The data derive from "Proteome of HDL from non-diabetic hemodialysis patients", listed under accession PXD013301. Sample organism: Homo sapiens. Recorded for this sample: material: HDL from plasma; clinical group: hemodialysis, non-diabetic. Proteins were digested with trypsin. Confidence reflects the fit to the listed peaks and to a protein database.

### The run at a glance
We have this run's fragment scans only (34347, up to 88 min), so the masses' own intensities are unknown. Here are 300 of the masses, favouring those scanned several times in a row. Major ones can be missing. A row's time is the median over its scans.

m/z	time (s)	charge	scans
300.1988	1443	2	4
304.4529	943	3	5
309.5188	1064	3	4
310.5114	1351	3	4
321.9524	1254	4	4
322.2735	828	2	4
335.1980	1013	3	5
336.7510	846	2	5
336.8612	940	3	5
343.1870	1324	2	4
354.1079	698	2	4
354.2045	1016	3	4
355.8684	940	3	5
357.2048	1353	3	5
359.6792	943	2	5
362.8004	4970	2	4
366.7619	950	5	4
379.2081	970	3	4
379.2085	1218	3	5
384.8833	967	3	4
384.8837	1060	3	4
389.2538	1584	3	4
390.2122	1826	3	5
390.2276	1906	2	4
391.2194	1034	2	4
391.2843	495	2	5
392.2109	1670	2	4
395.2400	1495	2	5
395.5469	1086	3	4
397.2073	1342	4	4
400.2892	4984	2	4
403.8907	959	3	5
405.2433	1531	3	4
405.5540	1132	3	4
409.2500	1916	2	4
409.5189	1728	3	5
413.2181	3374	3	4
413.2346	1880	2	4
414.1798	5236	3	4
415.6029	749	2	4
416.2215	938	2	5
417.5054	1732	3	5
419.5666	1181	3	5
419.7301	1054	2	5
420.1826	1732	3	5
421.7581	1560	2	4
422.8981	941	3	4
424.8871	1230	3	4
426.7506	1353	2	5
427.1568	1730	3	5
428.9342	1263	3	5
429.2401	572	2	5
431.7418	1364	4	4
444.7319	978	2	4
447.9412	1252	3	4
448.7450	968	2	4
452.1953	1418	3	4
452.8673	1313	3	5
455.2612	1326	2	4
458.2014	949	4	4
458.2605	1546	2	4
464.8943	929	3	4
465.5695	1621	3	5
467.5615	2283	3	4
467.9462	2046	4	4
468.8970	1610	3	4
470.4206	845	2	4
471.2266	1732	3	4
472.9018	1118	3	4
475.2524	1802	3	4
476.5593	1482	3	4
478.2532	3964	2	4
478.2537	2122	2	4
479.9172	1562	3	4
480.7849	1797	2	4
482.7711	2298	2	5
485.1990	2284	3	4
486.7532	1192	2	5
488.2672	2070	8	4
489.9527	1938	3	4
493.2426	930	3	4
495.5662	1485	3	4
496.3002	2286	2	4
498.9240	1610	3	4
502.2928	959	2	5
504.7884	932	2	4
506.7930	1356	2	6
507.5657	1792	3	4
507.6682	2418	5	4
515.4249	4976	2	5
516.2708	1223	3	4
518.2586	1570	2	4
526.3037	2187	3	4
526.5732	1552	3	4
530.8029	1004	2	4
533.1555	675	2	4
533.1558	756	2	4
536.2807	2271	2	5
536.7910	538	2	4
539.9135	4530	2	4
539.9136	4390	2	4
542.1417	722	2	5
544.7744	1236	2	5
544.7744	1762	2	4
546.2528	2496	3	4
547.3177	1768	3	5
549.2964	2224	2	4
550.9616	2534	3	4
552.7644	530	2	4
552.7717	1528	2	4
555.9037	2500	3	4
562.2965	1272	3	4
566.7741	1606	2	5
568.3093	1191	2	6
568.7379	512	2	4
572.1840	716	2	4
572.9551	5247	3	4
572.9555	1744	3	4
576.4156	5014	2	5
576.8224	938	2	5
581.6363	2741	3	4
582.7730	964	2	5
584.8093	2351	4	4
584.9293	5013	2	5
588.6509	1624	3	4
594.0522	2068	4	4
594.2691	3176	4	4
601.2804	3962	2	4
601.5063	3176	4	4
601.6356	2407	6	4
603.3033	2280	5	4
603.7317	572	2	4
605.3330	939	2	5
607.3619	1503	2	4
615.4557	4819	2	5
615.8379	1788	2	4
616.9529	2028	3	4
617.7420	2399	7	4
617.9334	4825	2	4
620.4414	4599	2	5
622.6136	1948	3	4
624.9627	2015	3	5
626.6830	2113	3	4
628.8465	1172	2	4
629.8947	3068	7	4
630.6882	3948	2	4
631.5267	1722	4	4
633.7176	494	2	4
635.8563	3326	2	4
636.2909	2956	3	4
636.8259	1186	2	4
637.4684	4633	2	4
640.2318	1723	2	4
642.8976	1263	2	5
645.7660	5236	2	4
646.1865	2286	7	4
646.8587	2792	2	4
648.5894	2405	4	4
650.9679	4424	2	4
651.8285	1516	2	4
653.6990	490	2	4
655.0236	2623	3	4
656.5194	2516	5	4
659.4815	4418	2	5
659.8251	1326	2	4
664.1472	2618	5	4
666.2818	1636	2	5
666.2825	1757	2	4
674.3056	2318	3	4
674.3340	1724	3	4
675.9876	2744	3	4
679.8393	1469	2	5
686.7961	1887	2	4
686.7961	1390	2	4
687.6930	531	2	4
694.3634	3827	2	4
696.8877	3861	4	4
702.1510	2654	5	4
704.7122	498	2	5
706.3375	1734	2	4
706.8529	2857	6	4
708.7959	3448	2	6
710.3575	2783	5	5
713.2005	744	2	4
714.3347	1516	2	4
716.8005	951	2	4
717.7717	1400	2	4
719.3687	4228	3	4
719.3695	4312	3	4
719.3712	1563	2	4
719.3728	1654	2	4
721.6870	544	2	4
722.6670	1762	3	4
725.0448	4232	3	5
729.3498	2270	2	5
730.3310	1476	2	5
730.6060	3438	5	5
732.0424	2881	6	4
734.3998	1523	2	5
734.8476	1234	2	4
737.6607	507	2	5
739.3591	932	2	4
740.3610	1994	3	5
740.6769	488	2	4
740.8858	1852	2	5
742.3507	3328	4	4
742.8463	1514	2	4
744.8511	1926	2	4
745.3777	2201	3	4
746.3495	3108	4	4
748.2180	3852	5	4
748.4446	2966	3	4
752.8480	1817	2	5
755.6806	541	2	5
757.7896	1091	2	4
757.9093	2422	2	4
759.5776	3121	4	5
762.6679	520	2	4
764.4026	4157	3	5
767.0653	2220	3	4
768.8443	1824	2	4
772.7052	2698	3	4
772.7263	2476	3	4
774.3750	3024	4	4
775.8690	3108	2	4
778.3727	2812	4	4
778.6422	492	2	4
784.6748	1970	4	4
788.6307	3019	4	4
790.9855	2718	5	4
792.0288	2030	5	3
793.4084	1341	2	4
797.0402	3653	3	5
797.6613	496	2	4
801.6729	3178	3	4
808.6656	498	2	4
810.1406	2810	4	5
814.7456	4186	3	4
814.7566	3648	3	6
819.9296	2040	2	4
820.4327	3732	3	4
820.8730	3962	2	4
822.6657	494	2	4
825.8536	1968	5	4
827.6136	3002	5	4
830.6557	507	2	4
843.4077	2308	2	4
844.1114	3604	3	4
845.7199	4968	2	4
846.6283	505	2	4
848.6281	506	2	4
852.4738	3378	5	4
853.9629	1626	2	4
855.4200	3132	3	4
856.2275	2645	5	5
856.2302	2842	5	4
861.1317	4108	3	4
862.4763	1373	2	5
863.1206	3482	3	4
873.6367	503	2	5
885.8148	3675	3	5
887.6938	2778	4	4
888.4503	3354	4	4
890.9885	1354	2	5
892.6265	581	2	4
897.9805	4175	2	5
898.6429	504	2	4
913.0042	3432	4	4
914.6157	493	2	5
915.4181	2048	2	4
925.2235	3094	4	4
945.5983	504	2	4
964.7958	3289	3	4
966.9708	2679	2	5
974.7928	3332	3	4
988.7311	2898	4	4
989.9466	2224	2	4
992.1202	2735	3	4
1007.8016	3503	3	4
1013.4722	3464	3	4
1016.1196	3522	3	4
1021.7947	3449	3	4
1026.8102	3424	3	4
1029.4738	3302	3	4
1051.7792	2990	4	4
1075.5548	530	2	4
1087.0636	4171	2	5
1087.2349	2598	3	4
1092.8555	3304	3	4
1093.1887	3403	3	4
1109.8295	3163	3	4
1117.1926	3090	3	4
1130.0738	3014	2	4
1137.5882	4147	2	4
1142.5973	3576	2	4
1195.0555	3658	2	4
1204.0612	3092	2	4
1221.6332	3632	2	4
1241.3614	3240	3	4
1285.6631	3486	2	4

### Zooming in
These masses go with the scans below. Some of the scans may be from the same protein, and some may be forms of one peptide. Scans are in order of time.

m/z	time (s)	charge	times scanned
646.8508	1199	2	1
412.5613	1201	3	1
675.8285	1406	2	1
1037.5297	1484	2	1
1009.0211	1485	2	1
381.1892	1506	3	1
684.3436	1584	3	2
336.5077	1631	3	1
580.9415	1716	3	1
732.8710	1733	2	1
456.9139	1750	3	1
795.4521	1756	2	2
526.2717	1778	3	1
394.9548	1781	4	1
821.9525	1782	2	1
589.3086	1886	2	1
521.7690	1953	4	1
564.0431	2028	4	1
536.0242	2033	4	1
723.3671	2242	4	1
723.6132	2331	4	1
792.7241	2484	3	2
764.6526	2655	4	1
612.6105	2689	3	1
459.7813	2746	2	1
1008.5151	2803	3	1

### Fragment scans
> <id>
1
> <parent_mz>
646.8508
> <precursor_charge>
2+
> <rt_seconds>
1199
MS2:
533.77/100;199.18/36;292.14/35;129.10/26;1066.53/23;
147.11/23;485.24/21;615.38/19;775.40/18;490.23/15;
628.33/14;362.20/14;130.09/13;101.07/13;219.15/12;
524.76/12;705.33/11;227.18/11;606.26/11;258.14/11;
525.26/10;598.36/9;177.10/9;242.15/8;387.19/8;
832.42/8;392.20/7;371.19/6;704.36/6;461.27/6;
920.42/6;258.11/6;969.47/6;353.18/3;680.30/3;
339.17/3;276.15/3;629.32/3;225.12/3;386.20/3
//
Interpretation: LLPH[Carbamidomethyl]ANEVSQK [85%]
Matched peaks: 101.07 (imm. Q), 129.10 (y1-H2O), 130.09 (y1-NH3), 147.11 (y1), 199.18 (a2), 227.18 (b2), 258.14 (y2-NH3), 292.14 (PH[Carbamidomethyl] internal), 362.20 (y3), 461.27 (y4), 485.24 (y8 2+), 524.76 (y9-H2O 2+), 525.26 (y9-NH3 2+), 533.77 (y9 2+), 606.26 (PH[Carbamidomethyl]ANE internal), 704.36 (y6), 705.33 (PH[Carbamidomethyl]ANEV internal), 775.40 (y7), 969.47 (y8), 1066.53 (y9)

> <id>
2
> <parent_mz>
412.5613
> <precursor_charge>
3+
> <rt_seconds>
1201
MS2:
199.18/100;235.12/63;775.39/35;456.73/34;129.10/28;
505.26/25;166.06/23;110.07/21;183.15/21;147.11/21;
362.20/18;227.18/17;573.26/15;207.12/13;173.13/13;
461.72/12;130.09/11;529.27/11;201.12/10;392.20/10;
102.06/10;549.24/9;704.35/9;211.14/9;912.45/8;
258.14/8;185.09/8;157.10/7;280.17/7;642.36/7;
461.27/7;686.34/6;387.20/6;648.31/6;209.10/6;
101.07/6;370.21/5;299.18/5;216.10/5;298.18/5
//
Relative to scan 1, the neutral mass is about 57.02 Da lighter. Recurring here: that scan's b2, y1, y3, y4, y6 and y7. Shifted by that mass, divided by the ion's charge: that scan's y8 to 912.45, y8 2+ to 456.73, y9 2+ to 505.26.
Interpretation: LLPHANEVSQK [99%]
Matched peaks: 101.07 (imm. Q), 102.06 (imm. E), 110.07 (imm. H), 129.10 (y1-H2O), 130.09 (y1-NH3), 147.11 (y1), 183.15 (LP-CO internal), 199.18 (a2), 207.12 (PH-CO internal), 209.10 (HA internal), 211.14 (LP internal), 216.10 (SQ internal), 227.18 (b2), 235.12 (PH internal), 258.14 (y2-NH3), 362.20 (y3), 456.73 (y8 2+), 461.27 (y4), 505.26 (y9 2+), 549.24 (PHANE internal), 648.31 (PHANEV internal), 686.34 (y6-H2O), 704.35 (y6), 775.39 (y7), 912.45 (y8)

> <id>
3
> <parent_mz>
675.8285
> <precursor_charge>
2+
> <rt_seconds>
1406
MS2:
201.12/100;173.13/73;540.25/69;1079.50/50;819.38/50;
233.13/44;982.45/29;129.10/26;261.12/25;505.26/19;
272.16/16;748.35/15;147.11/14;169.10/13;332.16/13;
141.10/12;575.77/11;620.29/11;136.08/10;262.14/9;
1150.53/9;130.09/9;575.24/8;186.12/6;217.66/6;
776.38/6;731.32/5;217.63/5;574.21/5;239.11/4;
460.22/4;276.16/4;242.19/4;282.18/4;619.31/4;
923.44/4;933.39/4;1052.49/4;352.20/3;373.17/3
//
Interpretation: SLAPYAQDTQEK [99%]
Matched peaks: 129.10 (y1-H2O), 130.09 (y1-NH3), 136.08 (imm. Y), 141.10 (AP-CO internal), 147.11 (y1), 169.10 (AP internal), 173.13 (a2), 201.12 (b2), 233.13 (PY-CO internal), 261.12 (PY internal), 272.16 (b3), 276.16 (y2), 282.18 (LAP internal), 332.16 (APY internal), 460.22 (PYAQ internal), 505.26 (y4), 540.25 (y9 2+), 575.77 (y10 2+), 620.29 (y5), 731.32 (y6-NH3), 748.35 (y6), 819.38 (y7), 982.45 (y8), 1079.50 (y9), 1150.53 (y10)

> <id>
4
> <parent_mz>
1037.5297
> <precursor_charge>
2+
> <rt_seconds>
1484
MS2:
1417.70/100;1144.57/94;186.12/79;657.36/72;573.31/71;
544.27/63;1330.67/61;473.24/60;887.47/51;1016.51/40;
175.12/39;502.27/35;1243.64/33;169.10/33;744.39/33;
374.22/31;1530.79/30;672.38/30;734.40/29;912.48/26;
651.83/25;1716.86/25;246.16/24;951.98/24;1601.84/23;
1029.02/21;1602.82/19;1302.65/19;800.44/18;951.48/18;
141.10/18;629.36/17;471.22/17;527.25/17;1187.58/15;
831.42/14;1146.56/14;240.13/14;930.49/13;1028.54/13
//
Interpretation: [Carbamidomethyl]-TAKDALSSVQESQVAQQAR [55%]; TAK[Carbamidomethyl]DALSSVQESQVAQQAR [30%]
The fragments leave the site open.
Matched peaks (first sequence): 175.12 (y1), 246.16 (y2), 374.22 (y3), 473.24 (b4), 502.27 (y4), 527.25 (b5-NH3), 544.27 (b5), 573.31 (y5), 629.36 (a6), 657.36 (b6), 672.38 (y6), 744.39 (b7), 800.44 (y7), 831.42 (b8), 887.47 (y8), 912.48 (b9-H2O), 930.49 (b9), 1016.51 (y9), 1029.02 (p-NH3 2+), 1144.57 (y10), 1187.58 (b11), 1243.64 (y11), 1330.67 (y12), 1417.70 (y13), 1530.79 (y14), 1601.84 (y15), 1716.86 (y16)

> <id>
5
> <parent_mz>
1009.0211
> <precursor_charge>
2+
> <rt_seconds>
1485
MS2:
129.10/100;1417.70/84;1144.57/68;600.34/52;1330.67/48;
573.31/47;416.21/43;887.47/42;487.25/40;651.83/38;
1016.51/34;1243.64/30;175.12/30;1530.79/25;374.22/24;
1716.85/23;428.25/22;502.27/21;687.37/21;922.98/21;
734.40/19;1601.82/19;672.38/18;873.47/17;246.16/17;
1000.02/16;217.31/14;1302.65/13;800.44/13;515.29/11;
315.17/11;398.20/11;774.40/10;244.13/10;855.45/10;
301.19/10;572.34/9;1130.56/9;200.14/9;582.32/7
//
Interpretation: TAKDALSSVQESQVAQQAR [99%]
Matched peaks: 175.12 (y1), 200.14 (AK internal), 244.13 (KD internal), 246.16 (y2), 301.19 (b3), 315.17 (AKD internal), 374.22 (y3), 398.20 (b4-H2O), 416.21 (b4), 428.25 (KDAL internal), 487.25 (b5), 502.27 (y4), 572.34 (a6), 573.31 (y5), 582.32 (b6-H2O), 600.34 (b6), 672.38 (y6), 687.37 (b7), 774.40 (b8), 800.44 (y7), 855.45 (b9-H2O), 873.47 (b9), 887.47 (y8), 922.98 (y17 2+), 1000.02 (p-H2O 2+), 1016.51 (y9), 1130.56 (b11), 1144.57 (y10), 1243.64 (y11), 1330.67 (y12), 1417.70 (y13), 1530.79 (y14), 1601.82 (y15), 1716.85 (y16)

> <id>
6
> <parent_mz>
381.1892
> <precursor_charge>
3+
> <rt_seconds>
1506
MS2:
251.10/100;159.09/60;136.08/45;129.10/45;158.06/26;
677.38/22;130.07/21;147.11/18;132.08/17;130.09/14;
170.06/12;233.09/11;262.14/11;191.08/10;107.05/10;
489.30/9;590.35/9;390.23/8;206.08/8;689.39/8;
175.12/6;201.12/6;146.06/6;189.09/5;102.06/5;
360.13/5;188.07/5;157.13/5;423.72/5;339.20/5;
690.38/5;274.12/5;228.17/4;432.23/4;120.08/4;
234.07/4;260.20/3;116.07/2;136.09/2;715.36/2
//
Interpretation: DYWSTVKDK [99%]
Matched peaks: 129.10 (y1-H2O), 130.09 (y1-NH3), 136.08 (imm. Y), 147.11 (y1), 159.09 (imm. W), 189.09 (ST internal), 201.12 (TV internal), 228.17 (VK internal), 251.10 (a2), 262.14 (y2), 274.12 (WS internal), 339.20 (y6 2+), 390.23 (y3), 423.72 (y7-NH3 2+), 489.30 (y4), 590.35 (y5), 677.38 (y6)

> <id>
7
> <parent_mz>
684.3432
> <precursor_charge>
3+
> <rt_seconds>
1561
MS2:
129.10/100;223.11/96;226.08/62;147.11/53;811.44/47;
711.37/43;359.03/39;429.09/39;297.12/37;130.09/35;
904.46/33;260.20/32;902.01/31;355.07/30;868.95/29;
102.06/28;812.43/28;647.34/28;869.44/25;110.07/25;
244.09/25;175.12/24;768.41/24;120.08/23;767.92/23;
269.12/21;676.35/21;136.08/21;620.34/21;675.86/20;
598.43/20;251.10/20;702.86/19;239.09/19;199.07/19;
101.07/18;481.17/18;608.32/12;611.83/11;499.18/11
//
Interpretation: ENADSLQASLRPH[Carbamidomethyl]ADELK [40%]; ENADSLQASLRPHADE[Carbamidomethyl]LK [15%]; ENADSLQASLRPHAD[Carbamidomethyl]ELK [10%]
The fragments leave the site open.
Matched peaks (first sequence): 101.07 (imm. Q), 102.06 (a1), 110.07 (imm. H), 129.10 (y1-H2O), 130.09 (y1-NH3), 147.11 (y1), 226.08 (b2-H2O), 244.09 (b2), 260.20 (y2), 297.12 (b3-H2O), 499.18 (b5-H2O), 611.83 (y10 2+), 647.34 (y11 2+), 702.86 (y12-NH3 2+), 711.37 (y12 2+), 767.92 (y13 2+), 768.41 (y13 2+ M+1), 811.44 (y14 2+), 868.95 (y15 2+), 904.46 (y16 2+)

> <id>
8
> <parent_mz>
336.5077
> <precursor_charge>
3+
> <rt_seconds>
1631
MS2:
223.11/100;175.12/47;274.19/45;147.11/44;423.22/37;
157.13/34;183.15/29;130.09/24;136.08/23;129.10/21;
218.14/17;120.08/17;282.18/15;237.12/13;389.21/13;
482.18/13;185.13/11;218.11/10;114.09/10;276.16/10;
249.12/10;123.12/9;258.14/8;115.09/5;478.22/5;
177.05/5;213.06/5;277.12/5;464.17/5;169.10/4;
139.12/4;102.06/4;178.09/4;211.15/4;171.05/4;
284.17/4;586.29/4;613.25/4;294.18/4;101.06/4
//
Interpretation: LAPLAEDVR with an aluminium ion in place of three protons (+23.958 Da) (unlocalised) [90%]
Matched peaks: 157.13 (a2), 175.12 (y1), 185.13 (b2), 274.19 (y2), 282.18 (b3), 389.21 (y3), 613.25 (y5)

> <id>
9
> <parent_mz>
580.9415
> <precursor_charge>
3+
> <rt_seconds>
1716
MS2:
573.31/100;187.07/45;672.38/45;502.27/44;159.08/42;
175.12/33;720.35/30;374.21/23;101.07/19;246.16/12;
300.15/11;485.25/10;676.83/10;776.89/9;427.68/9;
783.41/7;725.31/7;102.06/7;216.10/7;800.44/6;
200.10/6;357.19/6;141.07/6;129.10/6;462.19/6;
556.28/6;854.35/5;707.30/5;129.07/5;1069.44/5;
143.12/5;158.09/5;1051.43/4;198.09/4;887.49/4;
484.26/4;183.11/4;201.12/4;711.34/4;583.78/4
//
Against scan 5, the neutral mass is about 276.22 Da lighter. Shared peaks include scan 5's y1, y2, y3, y4, y5, y6 and y7. Shifted by that mass: scan 5's b11 to 854.35 (b8 here).
Interpretation: DALSSVQESQVAQQAR plus an aluminium ion in place of three protons (+23.958 Da), site not determined [90%]
Matched peaks: 101.07 (imm. Q), 158.09 (y1-NH3), 159.08 (a2), 175.12 (y1), 183.11 (LS-H2O internal), 187.07 (b2), 198.09 (SQ-H2O internal), 200.10 (AQ internal), 201.12 (LS internal), 216.10 (SQ internal), 246.16 (y2), 300.15 (b3), 357.19 (y3-NH3), 374.21 (y3), 484.26 (y4-H2O), 485.25 (y4-NH3), 502.27 (y4), 556.28 (y5-NH3), 573.31 (y5), 672.38 (y6), 783.41 (y7-NH3), 800.44 (y7), 854.35 (b8), 1051.43 (b10-H2O), 1069.44 (b10)

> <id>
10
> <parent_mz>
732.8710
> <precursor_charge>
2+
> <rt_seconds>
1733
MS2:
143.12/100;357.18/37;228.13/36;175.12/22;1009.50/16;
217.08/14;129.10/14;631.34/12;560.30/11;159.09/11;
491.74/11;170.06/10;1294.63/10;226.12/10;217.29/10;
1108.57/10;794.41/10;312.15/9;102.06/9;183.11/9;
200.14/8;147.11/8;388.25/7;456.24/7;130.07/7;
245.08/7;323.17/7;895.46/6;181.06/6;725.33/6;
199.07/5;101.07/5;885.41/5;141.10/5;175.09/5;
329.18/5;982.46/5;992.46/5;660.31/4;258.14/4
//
Interpretation: [Carbamidomethyl]-LGEVNTYAGDLQK [85%]
Matched peaks: 101.07 (imm. Q), 102.06 (imm. E), 129.10 (y1-H2O), 143.12 (a1), 147.11 (y1), 200.14 (a2), 228.13 (b2), 258.14 (y2-NH3), 329.18 (a3), 357.18 (b3), 388.25 (y3), 456.24 (b4), 560.30 (y5), 631.34 (y6), 794.41 (y7), 895.46 (y8), 992.46 (y9-NH3), 1009.50 (y9), 1108.57 (y10), 1294.63 (y12)

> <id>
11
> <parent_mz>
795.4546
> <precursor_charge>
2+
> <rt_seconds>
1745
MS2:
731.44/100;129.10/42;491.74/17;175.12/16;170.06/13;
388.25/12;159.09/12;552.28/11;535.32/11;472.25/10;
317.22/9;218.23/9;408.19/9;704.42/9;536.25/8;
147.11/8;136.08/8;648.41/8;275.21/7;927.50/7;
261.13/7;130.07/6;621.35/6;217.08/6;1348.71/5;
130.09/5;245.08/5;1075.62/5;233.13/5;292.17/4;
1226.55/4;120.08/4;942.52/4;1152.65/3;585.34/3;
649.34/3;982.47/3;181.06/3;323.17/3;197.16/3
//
Interpretation: KIC[Carbamidomethyl]LDLQAPLYKK [90%]
Matched peaks: 129.10 (y1-H2O), 130.09 (y1-NH3), 136.08 (imm. Y), 147.11 (y1), 275.21 (y2), 648.41 (y5), 942.52 (b8), 1075.62 (y9), 1152.65 (b10), 1348.71 (y11)

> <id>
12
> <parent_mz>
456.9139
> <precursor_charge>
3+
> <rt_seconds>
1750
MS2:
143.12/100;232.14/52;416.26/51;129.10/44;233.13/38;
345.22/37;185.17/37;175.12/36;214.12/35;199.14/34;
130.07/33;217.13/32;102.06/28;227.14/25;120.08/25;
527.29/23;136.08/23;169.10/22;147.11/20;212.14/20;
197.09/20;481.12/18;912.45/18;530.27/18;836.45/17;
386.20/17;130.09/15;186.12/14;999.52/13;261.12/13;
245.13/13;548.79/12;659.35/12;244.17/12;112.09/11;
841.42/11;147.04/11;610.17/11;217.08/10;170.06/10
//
Interpretation: LVPFATELH[Carbamidomethyl]ER [20%]; LVPFATE[Carbamidomethyl]LHER [10%]; LVPFATELHE[Carbamidomethyl]R [10%]
The fragments leave the site open.
Matched peaks (first sequence): 102.06 (imm. E), 112.09 (imm. R-NH3), 120.08 (imm. F), 175.12 (y1), 185.17 (a2), 386.20 (y9 3+), 530.27 (y8 2+), 841.42 (y6), 912.45 (y7)

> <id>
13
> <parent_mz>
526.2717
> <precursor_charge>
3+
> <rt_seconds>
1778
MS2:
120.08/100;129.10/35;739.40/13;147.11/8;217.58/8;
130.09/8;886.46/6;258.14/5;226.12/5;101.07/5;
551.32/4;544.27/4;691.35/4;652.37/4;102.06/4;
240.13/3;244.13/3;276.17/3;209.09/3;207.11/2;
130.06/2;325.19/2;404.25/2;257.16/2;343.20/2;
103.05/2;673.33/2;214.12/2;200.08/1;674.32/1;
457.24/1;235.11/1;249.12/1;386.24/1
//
Interpretation: DKVNSFFSTFKEK [99%]
Matched peaks: 102.06 (imm. E), 120.08 (imm. F), 129.10 (y1-H2O), 130.09 (y1-NH3), 147.11 (y1), 207.11 (SF-CO internal), 214.12 (VN internal), 226.12 (b2-H2O), 235.11 (SF internal), 244.13 (b2), 249.12 (TF internal), 258.14 (y2-H2O), 276.17 (y4 2+), 325.19 (b3-H2O), 343.20 (b3), 386.24 (y3-H2O), 404.25 (y3), 457.24 (b4), 544.27 (b5), 551.32 (y4), 652.37 (y5), 673.33 (b6-H2O), 674.32 (b6-NH3), 691.35 (b6), 739.40 (y6), 886.46 (y7)

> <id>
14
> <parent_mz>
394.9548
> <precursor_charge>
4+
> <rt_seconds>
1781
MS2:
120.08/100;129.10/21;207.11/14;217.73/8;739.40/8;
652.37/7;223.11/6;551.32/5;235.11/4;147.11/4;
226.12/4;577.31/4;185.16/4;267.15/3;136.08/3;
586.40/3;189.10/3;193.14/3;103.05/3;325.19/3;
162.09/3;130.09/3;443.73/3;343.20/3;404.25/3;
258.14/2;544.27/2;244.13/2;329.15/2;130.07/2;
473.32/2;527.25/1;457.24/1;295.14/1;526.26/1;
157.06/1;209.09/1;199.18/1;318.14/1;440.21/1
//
The same neutral mass as scan 13, in a different charge state and at about the same time. The peaks in common include scan 13's b3, b4, b5, y1, y3, y4, y5 and y6.
Interpretation: DKVNSFFSTFKEK [99%]
Matched peaks: 120.08 (imm. F), 129.10 (y1-H2O), 130.09 (y1-NH3), 147.11 (y1), 207.11 (SF-CO internal), 226.12 (b2-H2O), 235.11 (SF internal), 244.13 (b2), 258.14 (y2-H2O), 267.15 (FF-CO internal), 295.14 (FF internal), 325.19 (b3-H2O), 343.20 (b3), 404.25 (y3), 440.21 (b4-NH3), 443.73 (y7 2+), 457.24 (b4), 526.26 (b5-H2O), 527.25 (b5-NH3), 544.27 (b5), 551.32 (y4), 652.37 (y5), 739.40 (y6)

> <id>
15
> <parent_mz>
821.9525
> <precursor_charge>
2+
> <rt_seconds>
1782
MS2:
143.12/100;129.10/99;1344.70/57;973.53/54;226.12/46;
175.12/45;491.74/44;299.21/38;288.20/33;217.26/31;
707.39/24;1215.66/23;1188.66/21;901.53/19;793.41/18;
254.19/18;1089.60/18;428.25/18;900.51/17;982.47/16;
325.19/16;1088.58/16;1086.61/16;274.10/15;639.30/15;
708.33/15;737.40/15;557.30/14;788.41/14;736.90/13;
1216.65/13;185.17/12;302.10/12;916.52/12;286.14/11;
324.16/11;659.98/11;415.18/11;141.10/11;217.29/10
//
Interpretation: [Carbamidomethyl]-LKEEIGKELEELR [85%]
Matched peaks: 143.12 (a1), 175.12 (y1), 288.20 (y2), 299.21 (b2), 428.25 (b3), 557.30 (b4), 736.90 (y12 2+), 737.40 (y12 2+ M+1), 788.41 (y6), 916.52 (y7), 973.53 (y8), 1086.61 (y9), 1215.66 (y10), 1344.70 (y11)

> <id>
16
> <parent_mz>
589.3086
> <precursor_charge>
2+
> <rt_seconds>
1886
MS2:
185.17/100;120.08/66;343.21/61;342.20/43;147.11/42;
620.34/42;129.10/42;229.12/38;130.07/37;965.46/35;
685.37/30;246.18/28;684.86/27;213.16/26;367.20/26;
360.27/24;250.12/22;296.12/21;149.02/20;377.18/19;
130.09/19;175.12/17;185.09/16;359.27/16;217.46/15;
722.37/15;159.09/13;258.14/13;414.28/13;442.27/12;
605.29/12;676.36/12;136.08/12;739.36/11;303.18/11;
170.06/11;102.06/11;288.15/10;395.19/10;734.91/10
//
Interpretation: unknown

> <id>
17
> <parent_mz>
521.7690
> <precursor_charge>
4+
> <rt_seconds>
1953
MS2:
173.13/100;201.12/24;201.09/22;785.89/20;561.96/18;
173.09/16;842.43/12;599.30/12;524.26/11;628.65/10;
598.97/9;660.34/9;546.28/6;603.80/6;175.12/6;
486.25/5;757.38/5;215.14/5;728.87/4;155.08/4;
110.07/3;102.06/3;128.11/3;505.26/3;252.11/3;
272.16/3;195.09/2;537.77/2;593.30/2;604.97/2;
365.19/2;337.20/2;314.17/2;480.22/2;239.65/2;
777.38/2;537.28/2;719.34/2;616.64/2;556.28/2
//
Interpretation: SLAELGGHLDQQVEEFRR [99%]
Matched peaks: 102.06 (imm. E), 110.07 (imm. H), 173.09 (AE-CO internal), 173.13 (a2), 175.12 (y1), 195.09 (GH internal), 201.09 (AE internal), 201.12 (b2), 239.65 (y3 2+), 252.11 (GGH internal), 272.16 (b3), 314.17 (LAE internal), 365.19 (LGGH internal), 486.25 (y11 3+), 505.26 (y12 3+), 524.26 (y13 3+), 537.28 (y8-H2O 2+), 537.77 (y8-NH3 2+), 546.28 (y8 2+), 561.96 (y14 3+), 603.80 (y9 2+), 604.97 (y15 3+), 628.65 (y16 3+), 660.34 (y10 2+), 719.34 (y5-NH3), 728.87 (y11 2+), 757.38 (y12 2+), 777.38 (y13-NH3 2+), 785.89 (y13 2+), 842.43 (y14 2+)

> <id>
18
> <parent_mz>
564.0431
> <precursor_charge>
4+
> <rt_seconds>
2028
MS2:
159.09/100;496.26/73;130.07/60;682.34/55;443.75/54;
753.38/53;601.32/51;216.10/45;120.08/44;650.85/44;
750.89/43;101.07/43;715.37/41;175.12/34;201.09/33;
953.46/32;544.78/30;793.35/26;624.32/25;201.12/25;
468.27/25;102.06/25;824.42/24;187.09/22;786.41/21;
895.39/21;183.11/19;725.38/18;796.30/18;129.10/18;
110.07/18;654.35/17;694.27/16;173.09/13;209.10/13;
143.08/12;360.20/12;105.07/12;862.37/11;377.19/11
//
Interpretation: unidentified

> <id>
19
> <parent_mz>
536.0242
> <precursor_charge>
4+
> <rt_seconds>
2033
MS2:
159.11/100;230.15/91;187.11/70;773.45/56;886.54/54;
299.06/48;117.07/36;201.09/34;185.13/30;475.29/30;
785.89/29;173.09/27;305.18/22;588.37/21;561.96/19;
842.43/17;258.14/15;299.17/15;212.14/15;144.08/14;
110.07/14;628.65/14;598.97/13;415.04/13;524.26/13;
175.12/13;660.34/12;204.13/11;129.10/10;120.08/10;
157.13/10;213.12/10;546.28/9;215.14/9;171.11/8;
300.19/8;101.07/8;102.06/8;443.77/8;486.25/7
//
Interpretation: [Carbamidomethyl]-SLAELGGHLDQQVEEFRR [30%]
Matched peaks: 101.07 (imm. Q), 102.06 (imm. E), 110.07 (imm. H), 117.07 (a1), 120.08 (imm. F), 175.12 (y1), 230.15 (a2), 258.14 (b2), 486.25 (y11 3+), 524.26 (y13 3+), 546.28 (y8 2+), 561.96 (y14 3+), 628.65 (y16 3+), 660.34 (y10 2+), 785.89 (y13 2+), 842.43 (y14 2+)

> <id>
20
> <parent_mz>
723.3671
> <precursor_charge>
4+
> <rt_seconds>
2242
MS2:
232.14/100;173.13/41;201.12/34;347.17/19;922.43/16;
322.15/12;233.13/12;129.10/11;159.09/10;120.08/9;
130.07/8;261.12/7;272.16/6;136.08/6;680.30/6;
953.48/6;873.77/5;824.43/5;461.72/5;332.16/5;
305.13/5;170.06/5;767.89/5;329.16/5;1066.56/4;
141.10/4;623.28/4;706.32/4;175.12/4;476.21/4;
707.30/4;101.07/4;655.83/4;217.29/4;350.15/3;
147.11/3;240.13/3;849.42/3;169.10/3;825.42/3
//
Against scan 3, the neutral mass is about 1539.80 Da heavier. The peaks in common include scan 3's b2, b3 and y1.
Interpretation: SLAPYAQDTQEKLNHQLEGLTFQMK [90%]
Matched peaks: 101.07 (imm. Q), 120.08 (imm. F), 129.10 (y1-H2O), 136.08 (imm. Y), 147.11 (y1), 173.13 (a2), 201.12 (b2), 261.12 (y2-NH3), 272.16 (b3), 332.16 (APY internal), 824.43 (y7), 873.77 (y22 3+), 953.48 (y8), 1066.56 (y9)

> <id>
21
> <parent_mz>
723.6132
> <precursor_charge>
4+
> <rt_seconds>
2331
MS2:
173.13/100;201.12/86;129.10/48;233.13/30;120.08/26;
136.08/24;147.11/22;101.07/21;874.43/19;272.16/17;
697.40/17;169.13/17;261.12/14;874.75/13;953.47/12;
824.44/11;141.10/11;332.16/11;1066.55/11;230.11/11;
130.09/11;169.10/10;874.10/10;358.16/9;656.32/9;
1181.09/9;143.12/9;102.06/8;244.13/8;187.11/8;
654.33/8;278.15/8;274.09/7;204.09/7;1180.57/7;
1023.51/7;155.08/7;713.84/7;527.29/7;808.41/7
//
Against scan 20, the neutral mass is about 0.98 Da heavier. Recurring here: scan 20's b2, b3, y1, y7, y8 and y9. Shifted by that mass, divided by the ion's charge: scan 20's y22 3+ to 874.10.
Interpretation: SLAPYAQDTQEKLN[Deamidated]HQLEGLTFQMK [55%]; SLAPYAQDTQEKLNHQ[Deamidated]LEGLTFQMK [15%]; SLAPYAQDTQ[Deamidated]EKLNHQLEGLTFQMK [10%]; SLAPYAQ[Deamidated]DTQEKLNHQLEGLTFQMK [5%]
The fragments leave the site open.
Matched peaks (first sequence): 101.07 (imm. Q), 102.06 (imm. E), 120.08 (imm. F), 129.10 (y1-H2O), 130.09 (y1-NH3), 136.08 (imm. Y), 141.10 (AP-CO internal), 147.11 (y1), 169.10 (AP internal), 173.13 (a2), 201.12 (b2), 230.11 (TQ internal), 261.12 (y2-NH3), 272.16 (b3), 278.15 (y2), 332.16 (APY internal), 654.33 (y5), 824.44 (y7), 874.10 (y22 3+), 874.43 (y22 3+ M+1), 953.47 (y8), 1023.51 (y17 2+), 1066.55 (y9), 1180.57 (y20 2+)

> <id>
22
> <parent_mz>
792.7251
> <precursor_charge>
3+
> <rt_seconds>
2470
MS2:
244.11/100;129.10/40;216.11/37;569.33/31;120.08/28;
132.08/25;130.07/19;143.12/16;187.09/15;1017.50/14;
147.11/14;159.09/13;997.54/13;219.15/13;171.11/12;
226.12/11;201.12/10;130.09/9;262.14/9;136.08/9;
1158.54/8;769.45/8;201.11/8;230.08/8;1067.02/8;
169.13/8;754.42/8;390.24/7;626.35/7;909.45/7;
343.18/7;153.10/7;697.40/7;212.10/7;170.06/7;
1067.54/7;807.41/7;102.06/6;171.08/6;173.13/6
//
Interpretation: GWVTDGFSSLK[Carbamidomethyl]DYWSTVKDK [20%]; GWVTDGFSSLKD[Carbamidomethyl]YWSTVKDK [10%]
The fragments leave the site open.
Matched peaks (first sequence): 120.08 (imm. F), 129.10 (y1-H2O), 130.09 (y1-NH3), 136.08 (imm. Y), 147.11 (y1), 159.09 (imm. W), 173.13 (VT-CO internal), 201.12 (VT internal), 216.11 (a2), 244.11 (b2), 262.14 (y2), 343.18 (b3), 390.24 (y3), 807.41 (y13 2+), 909.45 (y15 2+), 1017.50 (y17 2+), 1067.02 (y18 2+)

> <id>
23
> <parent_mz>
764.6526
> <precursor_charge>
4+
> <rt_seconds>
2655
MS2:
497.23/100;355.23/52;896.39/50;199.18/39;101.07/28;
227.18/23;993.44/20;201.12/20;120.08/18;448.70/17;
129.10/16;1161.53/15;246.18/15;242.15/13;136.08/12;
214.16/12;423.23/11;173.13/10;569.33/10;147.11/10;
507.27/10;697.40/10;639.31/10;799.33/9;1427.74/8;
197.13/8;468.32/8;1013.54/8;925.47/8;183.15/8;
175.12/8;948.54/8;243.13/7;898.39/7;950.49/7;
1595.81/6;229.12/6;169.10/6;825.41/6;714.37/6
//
Interpretation: LLQLPLGFLYVHHTYVPAPPC[Carbamidomethyl]TDFTR [90%]
Matched peaks: 101.07 (imm. Q), 120.08 (imm. F), 136.08 (imm. Y), 169.10 (PA internal), 175.12 (y1), 197.13 (VP internal), 199.18 (a2), 214.16 (LQ-CO internal), 227.18 (b2), 242.15 (LQ internal), 355.23 (b3), 423.23 (y3), 448.70 (y7 2+), 468.32 (b4), 497.23 (y8 2+), 639.31 (y5), 799.33 (y6), 896.39 (y7), 993.44 (y8), 1161.53 (y10)

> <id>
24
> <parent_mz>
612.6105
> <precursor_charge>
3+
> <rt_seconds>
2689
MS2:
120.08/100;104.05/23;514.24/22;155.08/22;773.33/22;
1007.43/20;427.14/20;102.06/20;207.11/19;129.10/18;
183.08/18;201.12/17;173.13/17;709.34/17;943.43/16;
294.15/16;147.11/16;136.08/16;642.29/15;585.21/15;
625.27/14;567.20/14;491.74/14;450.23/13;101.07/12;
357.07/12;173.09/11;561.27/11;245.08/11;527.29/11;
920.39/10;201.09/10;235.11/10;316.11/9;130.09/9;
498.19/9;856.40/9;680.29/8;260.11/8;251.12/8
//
Interpretation: EAEDASLLSFMQGYM[Oxidation]K [99%]
Matched peaks: 101.07 (imm. Q), 102.06 (a1), 104.05 (imm. M), 120.08 (imm. F), 129.10 (y1-H2O), 130.09 (y1-NH3), 136.08 (imm. Y), 147.11 (y1), 173.09 (a2), 173.13 (SL-CO internal), 183.08 (b2-H2O), 201.09 (b2), 201.12 (SL internal), 207.11 (SF-CO internal), 235.11 (SF internal), 245.08 (ED internal), 260.11 (MQ internal), 294.15 (y2), 316.11 (AED internal), 427.14 (b4-H2O), 450.23 (y4-CH4SO), 498.19 (b5-H2O), 514.24 (y4), 585.21 (b6-H2O), 625.27 (y5-NH3), 642.29 (y5), 709.34 (y6-CH4SO), 773.33 (y6), 856.40 (y7-CH4SO), 920.39 (y7), 943.43 (y8-CH4SO), 1007.43 (y8)

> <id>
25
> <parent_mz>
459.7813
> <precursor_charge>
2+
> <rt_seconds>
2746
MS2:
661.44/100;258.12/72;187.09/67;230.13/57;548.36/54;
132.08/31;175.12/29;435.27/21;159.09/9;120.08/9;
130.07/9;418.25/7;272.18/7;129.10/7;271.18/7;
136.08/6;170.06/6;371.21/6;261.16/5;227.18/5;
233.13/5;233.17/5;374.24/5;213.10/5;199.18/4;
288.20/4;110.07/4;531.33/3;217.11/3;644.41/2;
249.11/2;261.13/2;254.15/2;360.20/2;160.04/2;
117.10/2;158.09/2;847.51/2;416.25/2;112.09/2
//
Interpretation: AWLLFLR [99%]
Matched peaks: 112.09 (imm. R-NH3), 120.08 (imm. F), 158.09 (y1-NH3), 159.09 (imm. W), 175.12 (y1), 199.18 (LL-CO internal), 227.18 (LL internal), 230.13 (a2), 233.17 (LF-CO internal), 258.12 (b2), 261.16 (LF internal), 271.18 (y2-NH3), 288.20 (y2), 371.21 (b3), 374.24 (LLF internal), 418.25 (y3-NH3), 435.27 (y3), 531.33 (y4-NH3), 548.36 (y4), 644.41 (y5-NH3), 661.44 (y5), 847.51 (y6)

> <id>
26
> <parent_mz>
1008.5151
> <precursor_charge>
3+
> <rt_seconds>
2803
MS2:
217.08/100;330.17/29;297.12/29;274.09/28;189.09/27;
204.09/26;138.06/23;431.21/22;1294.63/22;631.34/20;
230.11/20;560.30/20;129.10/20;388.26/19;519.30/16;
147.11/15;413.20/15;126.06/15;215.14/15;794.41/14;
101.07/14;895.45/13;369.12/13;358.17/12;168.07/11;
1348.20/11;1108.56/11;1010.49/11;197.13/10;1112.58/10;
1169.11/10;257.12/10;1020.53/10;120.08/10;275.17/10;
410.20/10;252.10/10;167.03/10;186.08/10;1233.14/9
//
Relative to scan 10, this peptide measures about 1558.80 Da heavier. The peaks in common include scan 10's y1, y3, y5, y6, y7, y8, y10 and y12.
Interpretation: SELTQQLNALFQDKLGEVNTYAGDLQK [99%]
Matched peaks: 101.07 (imm. Q), 120.08 (imm. F), 129.10 (y1-H2O), 147.11 (y1), 189.09 (a2), 197.13 (LT-H2O internal), 215.14 (LT internal), 217.08 (b2), 230.11 (TQ internal), 257.12 (QQ internal), 275.17 (y2), 330.17 (b3), 358.17 (TQQ internal), 388.26 (y3), 413.20 (b4-H2O), 431.21 (b4), 560.30 (y5), 631.34 (y6), 794.41 (y7), 895.45 (y8), 1108.56 (y10), 1169.11 (y21 2+), 1233.14 (y22 2+), 1294.63 (y12)

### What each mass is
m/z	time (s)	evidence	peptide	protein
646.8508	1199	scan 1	LLPH[Carbamidomethyl]ANEVSQK	APOA4
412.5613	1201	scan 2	LLPHANEVSQK	APOA4
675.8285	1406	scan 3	SLAPYAQDTQEK	APOA4
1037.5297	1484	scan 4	[Carbamidomethyl]-TAKDALSSVQESQVAQQAR (site uncertain)	APOC3
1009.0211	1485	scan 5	TAKDALSSVQESQVAQQAR	APOC3
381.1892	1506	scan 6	DYWSTVKDK	APOC3
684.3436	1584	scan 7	ENADSLQASLRPH[Carbamidomethyl]ADELK (only a guess)	APOA4, if the peptide is right
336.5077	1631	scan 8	LAPLAEDVR with an aluminium ion in place of three protons (+23.958 Da); the site is not settled	APOA4
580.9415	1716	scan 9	DALSSVQESQVAQQAR + an aluminium ion in place of three protons (+23.958 Da) (site open)	APOC3
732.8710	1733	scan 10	[Carbamidomethyl]-LGEVNTYAGDLQK	APOA4
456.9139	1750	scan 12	LVPFATELH[Carbamidomethyl]ER (only a guess)	APOA4, if the peptide is right
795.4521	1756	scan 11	KIC[Carbamidomethyl]LDLQAPLYKK	PF4
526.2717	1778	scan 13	DKVNSFFSTFKEK	APOA4
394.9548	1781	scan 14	DKVNSFFSTFKEK	APOA4
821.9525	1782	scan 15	[Carbamidomethyl]-LKEEIGKELEELR	APOA4
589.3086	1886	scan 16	not assigned	-
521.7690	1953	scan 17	SLAELGGHLDQQVEEFRR	APOA4
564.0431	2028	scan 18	not assigned	-
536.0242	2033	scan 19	[Carbamidomethyl]-SLAELGGHLDQQVEEFRR (only a guess)	APOA4, if the peptide is right
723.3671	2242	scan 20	SLAPYAQDTQEKLNHQLEGLTFQMK	APOA4
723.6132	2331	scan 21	SLAPYAQDTQEKLN[Deamidated]HQLEGLTFQMK (site uncertain)	APOA4
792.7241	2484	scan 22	GWVTDGFSSLK[Carbamidomethyl]DYWSTVKDK (only a guess)	APOC3, if the peptide is right
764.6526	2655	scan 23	LLQLPLGFLYVHHTYVPAPPC[Carbamidomethyl]TDFTR	PGLYRP2
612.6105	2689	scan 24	EAEDASLLSFMQGYM[Oxidation]K	APOC3
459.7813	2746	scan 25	AWLLFLR	GP1BA
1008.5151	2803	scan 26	SELTQQLNALFQDKLGEVNTYAGDLQK	APOA4

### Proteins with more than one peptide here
- Scans 1, 2, 3, 8, 10, 13, 14, 15, 17, 20, 21 and 26: 9 peptides of Apolipoprotein A-IV (APOA4, P06727). These scans cover residues 52-78, 98-110, 113-123, 222-246, 267-275, 288-305 and 349-361 of its 396 residues. Scans 7, 12 and 19 may belong here too.
- Scans 4, 5, 6, 9 and 24: 4 peptides of Apolipoprotein C-III (APOC3, P02656). These scans cover residues 22-37, 42-60 and 72-80 of its 99 residues. Scan 22 may belong here too.